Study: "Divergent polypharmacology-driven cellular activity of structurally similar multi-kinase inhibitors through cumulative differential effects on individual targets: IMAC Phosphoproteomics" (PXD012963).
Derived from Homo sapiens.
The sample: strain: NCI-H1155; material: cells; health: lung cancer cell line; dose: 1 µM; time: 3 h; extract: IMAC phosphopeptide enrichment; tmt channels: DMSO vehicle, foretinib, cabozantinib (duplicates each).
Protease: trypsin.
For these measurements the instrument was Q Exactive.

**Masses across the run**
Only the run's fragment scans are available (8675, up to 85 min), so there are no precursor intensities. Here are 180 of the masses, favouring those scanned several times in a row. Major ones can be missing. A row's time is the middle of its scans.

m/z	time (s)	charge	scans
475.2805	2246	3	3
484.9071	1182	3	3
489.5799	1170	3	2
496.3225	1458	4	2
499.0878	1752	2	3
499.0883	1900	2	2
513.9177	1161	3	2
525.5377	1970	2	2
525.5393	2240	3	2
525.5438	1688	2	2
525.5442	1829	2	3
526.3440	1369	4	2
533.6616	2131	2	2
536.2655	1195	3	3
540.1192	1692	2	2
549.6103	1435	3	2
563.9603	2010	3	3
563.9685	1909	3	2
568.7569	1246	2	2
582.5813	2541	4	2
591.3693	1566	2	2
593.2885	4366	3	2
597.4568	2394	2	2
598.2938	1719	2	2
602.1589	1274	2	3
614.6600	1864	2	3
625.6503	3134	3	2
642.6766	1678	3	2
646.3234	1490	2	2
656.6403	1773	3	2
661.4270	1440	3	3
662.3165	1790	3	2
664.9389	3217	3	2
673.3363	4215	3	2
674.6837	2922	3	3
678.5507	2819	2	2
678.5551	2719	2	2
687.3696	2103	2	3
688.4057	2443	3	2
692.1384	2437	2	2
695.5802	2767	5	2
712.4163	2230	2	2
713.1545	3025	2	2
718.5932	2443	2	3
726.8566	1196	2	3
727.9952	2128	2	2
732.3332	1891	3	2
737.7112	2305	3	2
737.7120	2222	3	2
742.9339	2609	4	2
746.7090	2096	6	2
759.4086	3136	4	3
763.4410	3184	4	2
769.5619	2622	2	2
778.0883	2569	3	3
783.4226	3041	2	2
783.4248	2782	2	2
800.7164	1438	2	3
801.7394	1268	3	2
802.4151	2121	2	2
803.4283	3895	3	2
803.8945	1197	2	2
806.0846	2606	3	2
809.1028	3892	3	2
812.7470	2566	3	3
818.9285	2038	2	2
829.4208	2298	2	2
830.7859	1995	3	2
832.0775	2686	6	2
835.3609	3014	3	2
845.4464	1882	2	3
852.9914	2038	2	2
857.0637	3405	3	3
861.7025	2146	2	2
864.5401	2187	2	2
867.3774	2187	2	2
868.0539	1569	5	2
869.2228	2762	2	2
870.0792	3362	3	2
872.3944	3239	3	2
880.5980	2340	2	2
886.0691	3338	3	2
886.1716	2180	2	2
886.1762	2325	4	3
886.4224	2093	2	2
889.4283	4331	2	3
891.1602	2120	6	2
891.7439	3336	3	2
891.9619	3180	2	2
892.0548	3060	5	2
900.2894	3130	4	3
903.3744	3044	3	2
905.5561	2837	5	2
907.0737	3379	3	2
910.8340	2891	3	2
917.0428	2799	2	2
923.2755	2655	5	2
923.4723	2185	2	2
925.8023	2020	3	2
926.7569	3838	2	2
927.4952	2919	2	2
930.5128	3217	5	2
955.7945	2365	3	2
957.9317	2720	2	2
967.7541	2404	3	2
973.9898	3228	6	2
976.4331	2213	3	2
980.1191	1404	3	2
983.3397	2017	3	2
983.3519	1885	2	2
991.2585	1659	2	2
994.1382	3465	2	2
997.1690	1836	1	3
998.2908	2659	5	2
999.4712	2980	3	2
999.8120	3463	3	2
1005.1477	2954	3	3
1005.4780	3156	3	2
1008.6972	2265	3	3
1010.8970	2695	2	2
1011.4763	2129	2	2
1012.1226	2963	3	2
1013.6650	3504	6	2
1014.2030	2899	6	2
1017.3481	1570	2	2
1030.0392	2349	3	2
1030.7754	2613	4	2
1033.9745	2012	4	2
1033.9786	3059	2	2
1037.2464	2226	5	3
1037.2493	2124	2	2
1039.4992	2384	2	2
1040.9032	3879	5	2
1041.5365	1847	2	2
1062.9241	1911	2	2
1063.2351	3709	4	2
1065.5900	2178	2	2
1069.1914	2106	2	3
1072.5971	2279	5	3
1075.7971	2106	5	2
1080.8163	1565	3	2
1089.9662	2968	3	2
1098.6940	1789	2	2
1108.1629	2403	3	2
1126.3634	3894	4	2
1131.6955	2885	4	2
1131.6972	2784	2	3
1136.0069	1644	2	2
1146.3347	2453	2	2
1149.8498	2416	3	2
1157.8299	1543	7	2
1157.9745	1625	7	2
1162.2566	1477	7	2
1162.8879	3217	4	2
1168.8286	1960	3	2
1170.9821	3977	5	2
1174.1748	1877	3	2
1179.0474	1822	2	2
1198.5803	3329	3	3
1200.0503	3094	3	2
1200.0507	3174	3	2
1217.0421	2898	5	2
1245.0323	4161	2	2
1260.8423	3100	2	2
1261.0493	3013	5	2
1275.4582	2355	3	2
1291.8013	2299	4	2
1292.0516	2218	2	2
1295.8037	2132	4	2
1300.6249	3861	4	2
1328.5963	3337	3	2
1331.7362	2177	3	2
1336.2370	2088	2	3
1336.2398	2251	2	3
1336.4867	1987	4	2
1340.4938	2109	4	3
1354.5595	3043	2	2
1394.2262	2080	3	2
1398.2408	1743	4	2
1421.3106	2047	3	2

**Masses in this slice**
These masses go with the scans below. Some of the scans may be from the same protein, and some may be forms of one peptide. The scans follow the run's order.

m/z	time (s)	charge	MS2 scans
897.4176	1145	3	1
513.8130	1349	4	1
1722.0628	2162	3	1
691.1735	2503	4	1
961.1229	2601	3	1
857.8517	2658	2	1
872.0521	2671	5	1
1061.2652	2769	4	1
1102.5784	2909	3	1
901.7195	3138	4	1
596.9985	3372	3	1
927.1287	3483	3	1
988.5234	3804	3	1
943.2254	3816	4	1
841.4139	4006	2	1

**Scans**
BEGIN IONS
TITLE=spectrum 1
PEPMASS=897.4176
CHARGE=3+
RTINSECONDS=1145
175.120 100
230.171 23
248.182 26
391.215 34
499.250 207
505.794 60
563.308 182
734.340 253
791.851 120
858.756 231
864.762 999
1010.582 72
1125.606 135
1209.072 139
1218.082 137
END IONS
Top hit: (tmt)-GNK(tmt)HDDGTQS(ph)DSENAGAHRR (50%) / (tmt)-GNK(tmt)HDDGT(ph)QSDSENAGAHRR (30%) / (tmt)-GNK(tmt)HDDGTQSDS(ph)ENAGAHRR (5%)
These differ only in where the modification sits.
From: Centrosomal protein of 170 kDa (CEP170, Q5SW79)
What each peak is (best match): 864.762 is parent-H3PO4+++, 734.340 is y14-H3PO4++, 499.250 is y9++, 563.308 is b6++, 1125.606 is b6, 791.851 is y15-H3PO4++, 175.120 is y1, 1010.582 is b5, 505.794 is b5++, 391.215 is y7++, 230.171 is whole tag

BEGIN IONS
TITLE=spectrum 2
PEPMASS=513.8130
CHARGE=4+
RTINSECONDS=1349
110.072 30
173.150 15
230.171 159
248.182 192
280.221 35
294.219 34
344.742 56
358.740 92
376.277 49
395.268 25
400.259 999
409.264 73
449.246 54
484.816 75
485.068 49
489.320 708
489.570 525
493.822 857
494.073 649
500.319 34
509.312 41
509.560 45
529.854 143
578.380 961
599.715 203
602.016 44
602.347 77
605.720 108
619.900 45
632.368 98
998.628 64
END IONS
Top hit: (tmt)-K(tmt)ET(ph)PPK(tmt)EVK(tmt) (99%)
From: Microtubule-associated protein 1B (MAP1B, P46821)
What each peak is: 400.259 is b3-H3PO4++, 578.380 is y6++, 489.320 is parent-H3PO4++++, 489.570 is parent-H3PO4++++ iso1, 230.171 is whole tag, 529.854 is y5++, 358.740 is b2++, 449.246 is b3++, 376.277 is y1, 619.900 is y7-H3PO4++, 509.560 is parent-NH3++++, 509.312 is parent-H2O++++, 294.219 is b1++

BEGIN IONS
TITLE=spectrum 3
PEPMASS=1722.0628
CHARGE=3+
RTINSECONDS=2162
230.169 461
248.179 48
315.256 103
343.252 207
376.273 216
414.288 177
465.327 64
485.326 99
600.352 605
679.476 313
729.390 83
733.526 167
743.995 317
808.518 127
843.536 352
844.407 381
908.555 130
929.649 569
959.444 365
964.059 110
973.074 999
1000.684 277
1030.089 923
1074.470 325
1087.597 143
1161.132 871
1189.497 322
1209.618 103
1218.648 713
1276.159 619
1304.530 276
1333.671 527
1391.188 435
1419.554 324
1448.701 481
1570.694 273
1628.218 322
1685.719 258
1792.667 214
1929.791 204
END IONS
Top hit: (tmt)-LAADEDDDDDDEEDDDEDDDDDDFDDEEAEEK(tmt)APVK(tmt)K(tmt) via the M+1 peak (99%)
From: Nucleophosmin (NPM1, P06748)
What each peak is: 973.074 is y11++, 600.352 is b4, 929.649 is y4, 230.169 is whole tag, 959.444 is b7, 1074.470 is b8, 1419.554 is b11, 1189.497 is b9, 743.995 is y7++, 679.476 is y6++, 1000.684 is y5, 1304.530 is b10, 376.273 is y1, 1792.667 is b14, 343.252 is b1, 414.288 is b2, 733.526 is y2, 908.555 is y10++, 808.518 is y8++, 315.256 is a1, 485.326 is b3, 729.390 is b5, 465.327 is y4++

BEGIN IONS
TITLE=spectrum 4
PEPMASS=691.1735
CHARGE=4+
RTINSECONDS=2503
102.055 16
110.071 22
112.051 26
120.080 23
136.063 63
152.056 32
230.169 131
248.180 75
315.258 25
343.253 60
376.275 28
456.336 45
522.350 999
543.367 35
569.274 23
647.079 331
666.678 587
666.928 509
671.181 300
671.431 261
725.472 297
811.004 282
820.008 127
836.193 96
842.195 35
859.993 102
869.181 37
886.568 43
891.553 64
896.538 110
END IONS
Top hit: (tmt)-IISVT(ph)PVK(tmt)NIDPVK(tmt)NK(tmt) (90%)
From: Sister chromatid cohesion protein PDS5 homolog A (PDS5A, Q29RF7)
What each peak is: 522.350 is y5++, 666.678 is parent-H3PO4++++, 666.928 is parent-H3PO4++++ iso1, 647.079 is y11+++, 725.472 is b5-H3PO4, 811.004 is b11-H3PO4++, 230.169 is whole tag, 896.538 is int PVK(tmt)NID, 859.993 is b11++, 343.253 is b1, 456.336 is b2, 543.367 is b3, 376.275 is y1, 315.258 is a1

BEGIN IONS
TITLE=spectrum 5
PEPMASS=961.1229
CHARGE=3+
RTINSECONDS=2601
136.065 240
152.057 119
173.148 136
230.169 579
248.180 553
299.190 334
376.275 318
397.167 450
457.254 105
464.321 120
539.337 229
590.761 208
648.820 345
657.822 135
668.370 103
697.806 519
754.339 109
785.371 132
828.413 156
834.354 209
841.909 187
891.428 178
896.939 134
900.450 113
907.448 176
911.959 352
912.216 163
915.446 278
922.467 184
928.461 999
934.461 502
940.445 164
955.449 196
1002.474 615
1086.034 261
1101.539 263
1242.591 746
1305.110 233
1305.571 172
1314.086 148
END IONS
Top hit: (tmt)-S(ph)PSEARQDVDLC(cam)LVSSC(cam)EYK(tmt) (99%)
From: Microtubule-associated protein 1B (MAP1B, P46821)
What each peak is: 928.461 is parent-H3PO4+++, 1002.474 is y6, 230.169 is whole tag, 697.806 is b10++, 397.167 is b1, 648.820 is b10-H3PO4++, 376.275 is y1, 915.446 is y5, 1101.539 is y7, 539.337 is y2, 834.354 is b12++, 590.761 is b8++, 955.449 is parent-NH3+++, 841.909 is b13-H3PO4++, 940.445 is b14++, 828.413 is y4, 785.371 is b12-H3PO4++, 754.339 is b11++, 668.370 is y3

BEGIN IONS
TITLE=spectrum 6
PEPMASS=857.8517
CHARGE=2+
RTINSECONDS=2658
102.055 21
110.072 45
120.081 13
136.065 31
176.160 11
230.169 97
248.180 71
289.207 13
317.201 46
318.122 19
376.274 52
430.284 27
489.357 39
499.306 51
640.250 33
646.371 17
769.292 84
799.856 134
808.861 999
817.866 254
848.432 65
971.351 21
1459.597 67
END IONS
Top hit: (tmt)-SLS(ph)FSDEMSSC(cam)R (99%)
From: Protein FAM53B (FAM53B, Q14153)
What each peak is: 808.861 is parent-H3PO4++, 230.169 is whole tag, 769.292 is y6, 848.432 is b6-H3PO4, 499.306 is b3-H3PO4, 317.201 is b1, 640.250 is y5, 430.284 is b2, 971.351 is y8, 102.055 is immonium E, 318.122 is y2-NH3, 646.371 is b4-H3PO4, 120.081 is immonium F, 289.207 is a1

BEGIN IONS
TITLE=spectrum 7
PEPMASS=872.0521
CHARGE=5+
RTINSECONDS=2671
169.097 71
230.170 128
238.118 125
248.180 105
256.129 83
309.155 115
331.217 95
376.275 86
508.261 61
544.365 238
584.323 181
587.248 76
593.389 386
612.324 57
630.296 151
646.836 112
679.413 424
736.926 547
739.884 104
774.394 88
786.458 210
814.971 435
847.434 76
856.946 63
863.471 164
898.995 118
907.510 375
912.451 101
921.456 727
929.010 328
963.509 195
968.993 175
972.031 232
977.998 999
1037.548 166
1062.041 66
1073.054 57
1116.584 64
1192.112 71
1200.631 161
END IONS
Top hit: (tmt)-TPSS(ph)PSK(tmt)SPASFEIPASAMEANGVDGDGLNK(tmt)PAK(tmt) via the M+2 peak (70%) / (tmt)-TPS(ph)SPSK(tmt)SPASFEIPASAMEANGVDGDGLNK(tmt)PAK(tmt) via the M+2 peak (20%)
These differ only in where the modification sits.
From: Transforming acidic coiled-coil-containing protein 2 (TACC2, O95359)
What each peak is (best match): 977.998 is b14++, 921.456 is b13++, 736.926 is y10++, 814.971 is y12++, 679.413 is y9++, 593.389 is y7++, 907.510 is y14++, 929.010 is b14-H3PO4++, 544.365 is y3, 972.031 is y15++, 786.458 is y11++, 584.323 is b4-H3PO4, 968.993 is b14-H2O++, 1037.548 is y16++, 863.471 is y13-NH3++, 1200.631 is y20++, 230.170 is whole tag, 238.118 is int SPA-H2O, 898.995 is y14-NH3++, 646.836 is b8-H2O++, 739.884 is b10++, 912.451 is b13-H2O++, 331.217 is b1, 774.394 is b11-H2O++, 376.275 is y1, 256.129 is int SPA, 587.248 is int PASAME, 1192.112 is y20-NH3++, 169.097 is int PA, 1062.041 is b16++, 1116.584 is y18++, 612.324 is b7++

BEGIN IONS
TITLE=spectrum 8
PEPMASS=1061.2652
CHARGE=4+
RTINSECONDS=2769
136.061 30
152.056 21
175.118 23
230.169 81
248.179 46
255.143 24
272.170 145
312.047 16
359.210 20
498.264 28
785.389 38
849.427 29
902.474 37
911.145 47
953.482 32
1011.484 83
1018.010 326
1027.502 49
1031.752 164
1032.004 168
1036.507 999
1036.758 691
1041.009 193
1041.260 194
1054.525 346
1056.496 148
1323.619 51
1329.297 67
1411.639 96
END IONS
Top hit: (tmt)-EGTAFNISSWDK(tmt)NGS(ph)PNK(tmt)QPSSEPEWTPEPR via the M+2 peak (45%) / (tmt)-EGTAFNIS(ph)SWDK(tmt)N(deam)GSPNK(tmt)QPSSEPEWTPEPR via the M+1 peak (25%) / (tmt)-EGTAFNIS(ph)SWDK(tmt)NGSPNK(tmt)QPSSEPEWTPEPR via the M+2 peak (10%) / (tmt)-EGTAFNISS(ph)WDK(tmt)NGSPNK(tmt)QPSSEPEWTPEPR via the M+2 peak (10%)
From: Protein PRRC2B (PRRC2B, Q5JSZ5)
What each peak is (best match): 1054.525 is y16++, 1018.010 is b15-H3PO4++, 1056.496 is parent-NH3++++, 272.170 is y2, 1411.639 is y12, 1011.484 is y8, 230.169 is whole tag, 1323.619 is b29+++, 785.389 is y6, 849.427 is b6, 498.264 is y4, 255.143 is y2-NH3, 175.118 is y1, 359.210 is b1

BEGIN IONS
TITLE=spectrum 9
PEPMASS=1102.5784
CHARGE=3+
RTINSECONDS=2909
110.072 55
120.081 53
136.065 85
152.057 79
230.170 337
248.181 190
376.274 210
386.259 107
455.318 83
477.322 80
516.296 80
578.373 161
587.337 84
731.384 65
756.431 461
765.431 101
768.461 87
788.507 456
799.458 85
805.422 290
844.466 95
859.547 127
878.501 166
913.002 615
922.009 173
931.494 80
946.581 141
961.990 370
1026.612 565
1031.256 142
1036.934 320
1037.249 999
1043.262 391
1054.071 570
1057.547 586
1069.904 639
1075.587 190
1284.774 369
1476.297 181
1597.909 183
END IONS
Top hit: (tmt)-TGQAGSLSGS(ph)PK(tmt)PFS(ph)PQLSAPITTK(tmt) via the M+1 peak (95%)
From: MYND-type zinc finger-containing chromatin reader ZMYND8 (ZMYND8, Q9ULU4)
What each peak is: 1057.547 is b10-H3PO4, 1026.612 is y15-H3PO4++, 756.431 is b12-H3PO4++, 788.507 is y5, 961.990 is b15-H3PO4++, 1284.774 is y10, 230.170 is whole tag, 805.422 is b12++, 376.274 is y1, 1075.587 is y15++, 1597.909 is y13-H3PO4, 878.501 is b14-H3PO4++, 578.373 is y3, 946.581 is y7, 859.547 is y6, 844.466 is b7, 799.458 is y13-H3PO4++, 587.337 is b4, 455.318 is int PK(tmt), 516.296 is b3, 477.322 is y2, 931.494 is b8, 731.384 is b6, 120.081 is immonium F

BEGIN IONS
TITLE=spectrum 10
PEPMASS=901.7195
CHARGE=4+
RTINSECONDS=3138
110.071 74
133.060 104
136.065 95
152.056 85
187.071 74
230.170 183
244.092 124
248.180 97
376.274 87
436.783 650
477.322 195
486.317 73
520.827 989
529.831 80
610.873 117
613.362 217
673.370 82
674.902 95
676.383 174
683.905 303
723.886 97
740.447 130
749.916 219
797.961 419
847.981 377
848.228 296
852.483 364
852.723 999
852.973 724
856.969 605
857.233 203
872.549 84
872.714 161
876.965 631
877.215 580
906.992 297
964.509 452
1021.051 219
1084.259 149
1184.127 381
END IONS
Top hit: (tmt)-K(tmt)LGDVS(ph)PTQIDVSQFGS(ph)FK(tmt)EDTK(tmt) via the M+1 peak (98%)
From: Microtubule-associated protein 1B (MAP1B, P46821)
What each peak is: 520.827 is b6-H3PO4++, 436.783 is b4++, 876.965 is parent-H3PO4++++, 877.215 is parent-H3PO4++++ iso1, 964.509 is y13-H3PO4++, 797.961 is b11-H3PO4++, 1184.127 is y17-H3PO4++, 683.905 is b9-H3PO4++, 906.992 is y12-H3PO4++, 749.916 is y9-H3PO4++, 1021.051 is y14-H3PO4++, 613.362 is y6++, 477.322 is y2, 230.170 is whole tag, 676.383 is y8-H3PO4++, 740.447 is b10-H3PO4++, 723.886 is b9-H2O++, 376.274 is y1, 872.549 is b4, 486.317 is b5++

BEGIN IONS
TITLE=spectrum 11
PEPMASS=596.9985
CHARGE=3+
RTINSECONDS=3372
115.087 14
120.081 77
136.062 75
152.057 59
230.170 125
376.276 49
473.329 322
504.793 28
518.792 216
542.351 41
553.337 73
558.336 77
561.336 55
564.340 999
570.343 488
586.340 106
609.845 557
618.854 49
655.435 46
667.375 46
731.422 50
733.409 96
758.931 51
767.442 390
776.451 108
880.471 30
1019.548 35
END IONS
Top hit: (tmt)-GIGEFFRLS(ph)PK(tmt) (99%)
From: PCNA-associated factor (PCLAF, Q15004)
What each peak is: 564.340 is parent-H3PO4+++, 609.845 is b9-H3PO4++, 473.329 is y2, 518.792 is b7++, 230.170 is whole tag, 586.340 is b4, 733.409 is b5, 120.081 is immonium F, 553.337 is y7-H3PO4++, 376.276 is y1, 655.435 is y4-H3PO4, 542.351 is y3-H3PO4, 1019.548 is b7-NH3, 880.471 is b6

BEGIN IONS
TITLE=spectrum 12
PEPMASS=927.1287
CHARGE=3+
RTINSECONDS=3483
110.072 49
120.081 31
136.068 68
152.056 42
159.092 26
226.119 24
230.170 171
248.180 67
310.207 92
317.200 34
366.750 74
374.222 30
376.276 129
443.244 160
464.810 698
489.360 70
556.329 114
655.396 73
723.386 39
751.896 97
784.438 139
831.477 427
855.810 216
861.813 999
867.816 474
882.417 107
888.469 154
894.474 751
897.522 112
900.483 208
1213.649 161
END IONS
Top hit: (tmt)-SGS(ph)IVELIAGGGSSC(cam)S(ph)PVLSRK(tmt) (75%) / (tmt)-SGS(ph)IVELIAGGGS(ph)SC(cam)SPVLSRK(tmt) (10%) / (tmt)-SGS(ph)IVELIAGGGSS(ph)C(cam)SPVLSRK(tmt) (10%)
These differ only in where the modification sits.
From: Huntingtin (HTT, P42858)
What each peak is (best match): 894.474 is parent-H3PO4+++, 464.810 is y6++, 230.170 is whole tag, 443.244 is b3-H3PO4, 784.438 is b6-H3PO4, 376.276 is y1, 556.329 is b4-H3PO4, 897.522 is b7-H3PO4, 882.417 is b6, 751.896 is y13-H3PO4++, 310.207 is y3++, 366.750 is y4++, 655.396 is b5-H3PO4, 723.386 is y12-H3PO4++, 317.200 is b1, 374.222 is b2

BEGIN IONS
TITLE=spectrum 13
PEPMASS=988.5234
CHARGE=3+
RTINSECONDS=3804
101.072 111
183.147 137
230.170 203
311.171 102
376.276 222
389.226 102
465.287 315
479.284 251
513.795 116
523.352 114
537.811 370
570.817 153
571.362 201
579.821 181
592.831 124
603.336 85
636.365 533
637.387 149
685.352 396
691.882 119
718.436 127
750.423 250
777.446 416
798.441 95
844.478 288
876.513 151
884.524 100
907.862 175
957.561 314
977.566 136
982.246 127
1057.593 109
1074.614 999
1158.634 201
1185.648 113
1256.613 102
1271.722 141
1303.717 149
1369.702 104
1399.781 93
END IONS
Top hit: (tmt)-LLDFGS(ph)LSNLQVTQPTVGM(ox)NFK(tmt) (85%)
From: Small ribosomal subunit protein eS17 (RPS17, P08708)
What each peak is: 1074.614 is y8-CH4SO, 777.446 is y5-CH4SO, 957.561 is b7-H3PO4, 844.478 is b6-H3PO4, 376.276 is y1, 230.170 is whole tag, 571.362 is b3, 1158.634 is b9-H3PO4, 876.513 is y6-CH4SO, 1303.717 is y10-CH4SO, 637.387 is y3, 1271.722 is b10-H3PO4, 977.566 is y7-CH4SO, 718.436 is b4, 523.352 is y2, 101.072 is immonium Q, 1369.702 is b10, 1256.613 is b9, 1399.781 is b11-H3PO4

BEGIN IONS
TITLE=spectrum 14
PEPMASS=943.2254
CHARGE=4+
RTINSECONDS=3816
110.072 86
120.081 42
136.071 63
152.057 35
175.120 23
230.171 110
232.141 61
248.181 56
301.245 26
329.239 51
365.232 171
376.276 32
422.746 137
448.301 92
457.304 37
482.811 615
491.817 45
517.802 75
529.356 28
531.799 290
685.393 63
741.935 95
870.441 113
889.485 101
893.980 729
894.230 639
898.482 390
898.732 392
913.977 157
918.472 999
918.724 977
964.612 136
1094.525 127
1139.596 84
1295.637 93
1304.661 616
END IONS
Top hit: (tmt)-VLSPLRS(ph)PPLIGSESAYESFLSADDK(tmt)AS(ph)GR via the M+2 peak (85%)
From: Microtubule-associated protein 1B (MAP1B, P46821)
What each peak is: 1304.661 is y23-H3PO4++, 482.811 is b7-H3PO4++, 531.799 is b7++, 365.232 is y5-H3PO4++, 422.746 is y6-H3PO4++, 964.612 is b7-H3PO4, 1094.525 is y19-H3PO4++, 230.171 is whole tag, 741.935 is b11++, 448.301 is b6++, 685.393 is b10++, 232.141 is y2, 329.239 is b1, 120.081 is immonium F, 529.356 is b3, 301.245 is a1, 175.120 is y1

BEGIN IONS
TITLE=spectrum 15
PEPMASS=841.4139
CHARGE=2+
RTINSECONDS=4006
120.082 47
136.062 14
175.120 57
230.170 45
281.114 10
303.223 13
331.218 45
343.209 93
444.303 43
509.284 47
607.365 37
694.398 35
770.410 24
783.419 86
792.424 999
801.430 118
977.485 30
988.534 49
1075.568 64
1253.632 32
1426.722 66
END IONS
Top hit: (tmt)-TLYSFFSPS(ph)PAR (98%)
From: Uracil-DNA glycosylase (UNG, P13051)
What each peak is: 792.424 is parent-H3PO4++, 343.209 is y3, 1075.568 is b7, 175.120 is y1, 988.534 is b6, 509.284 is y5-H3PO4, 120.082 is immonium F, 331.218 is b1, 230.170 is whole tag, 444.303 is b2, 607.365 is b3, 694.398 is b4, 1253.632 is y11-H3PO4, 977.485 is y9-H3PO4, 303.223 is a1

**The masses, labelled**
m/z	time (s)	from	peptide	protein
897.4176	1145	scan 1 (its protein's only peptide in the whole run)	(tmt)-GNK(tmt)HDDGTQS(ph)DSENAGAHRR (site uncertain)	CEP170 (rests on one peptide)
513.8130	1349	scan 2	(tmt)-K(tmt)ET(ph)PPK(tmt)EVK(tmt)	MAP1B
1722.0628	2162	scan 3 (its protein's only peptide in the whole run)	(tmt)-LAADEDDDDDDEEDDDEDDDDDDFDDEEAEEK(tmt)APVK(tmt)K(tmt) via the M+1 peak	NPM1 (rests on one peptide)
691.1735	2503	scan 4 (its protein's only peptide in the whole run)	(tmt)-IISVT(ph)PVK(tmt)NIDPVK(tmt)NK(tmt)	PDS5A (rests on one peptide)
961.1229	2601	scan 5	(tmt)-S(ph)PSEARQDVDLC(cam)LVSSC(cam)EYK(tmt)	MAP1B
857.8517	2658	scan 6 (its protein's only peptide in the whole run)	(tmt)-SLS(ph)FSDEMSSC(cam)R	FAM53B (rests on one peptide)
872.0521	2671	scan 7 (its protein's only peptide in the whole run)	(tmt)-TPSS(ph)PSK(tmt)SPASFEIPASAMEANGVDGDGLNK(tmt)PAK(tmt) via the M+2 peak (site uncertain)	TACC2 (rests on one peptide)
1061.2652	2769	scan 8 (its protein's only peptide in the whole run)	(tmt)-EGTAFNISSWDK(tmt)NGS(ph)PNK(tmt)QPSSEPEWTPEPR via the M+2 peak (modification uncertain)	PRRC2B (rests on one peptide)
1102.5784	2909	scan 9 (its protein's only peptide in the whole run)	(tmt)-TGQAGSLSGS(ph)PK(tmt)PFS(ph)PQLSAPITTK(tmt) via the M+1 peak	ZMYND8 (rests on one peptide)
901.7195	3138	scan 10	(tmt)-K(tmt)LGDVS(ph)PTQIDVSQFGS(ph)FK(tmt)EDTK(tmt) via the M+1 peak	MAP1B
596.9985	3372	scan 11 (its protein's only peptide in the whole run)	(tmt)-GIGEFFRLS(ph)PK(tmt)	PCLAF (rests on one peptide)
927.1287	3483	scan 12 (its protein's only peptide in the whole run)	(tmt)-SGS(ph)IVELIAGGGSSC(cam)S(ph)PVLSRK(tmt) (site uncertain)	HTT (rests on one peptide)
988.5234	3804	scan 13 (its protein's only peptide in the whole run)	(tmt)-LLDFGS(ph)LSNLQVTQPTVGM(ox)NFK(tmt)	RPS17 (rests on one peptide)
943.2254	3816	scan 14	(tmt)-VLSPLRS(ph)PPLIGSESAYESFLSADDK(tmt)AS(ph)GR via the M+2 peak	MAP1B
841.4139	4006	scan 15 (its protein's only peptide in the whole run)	(tmt)-TLYSFFSPS(ph)PAR	UNG (rests on one peptide)

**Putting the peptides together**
- Scans 2, 5, 10 and 14: 4 peptides of Microtubule-associated protein 1B (MAP1B, P46821). These scans cover residues 702-710, 1394-1423, 1496-1518 and 2072-2091 of its 2468 residues.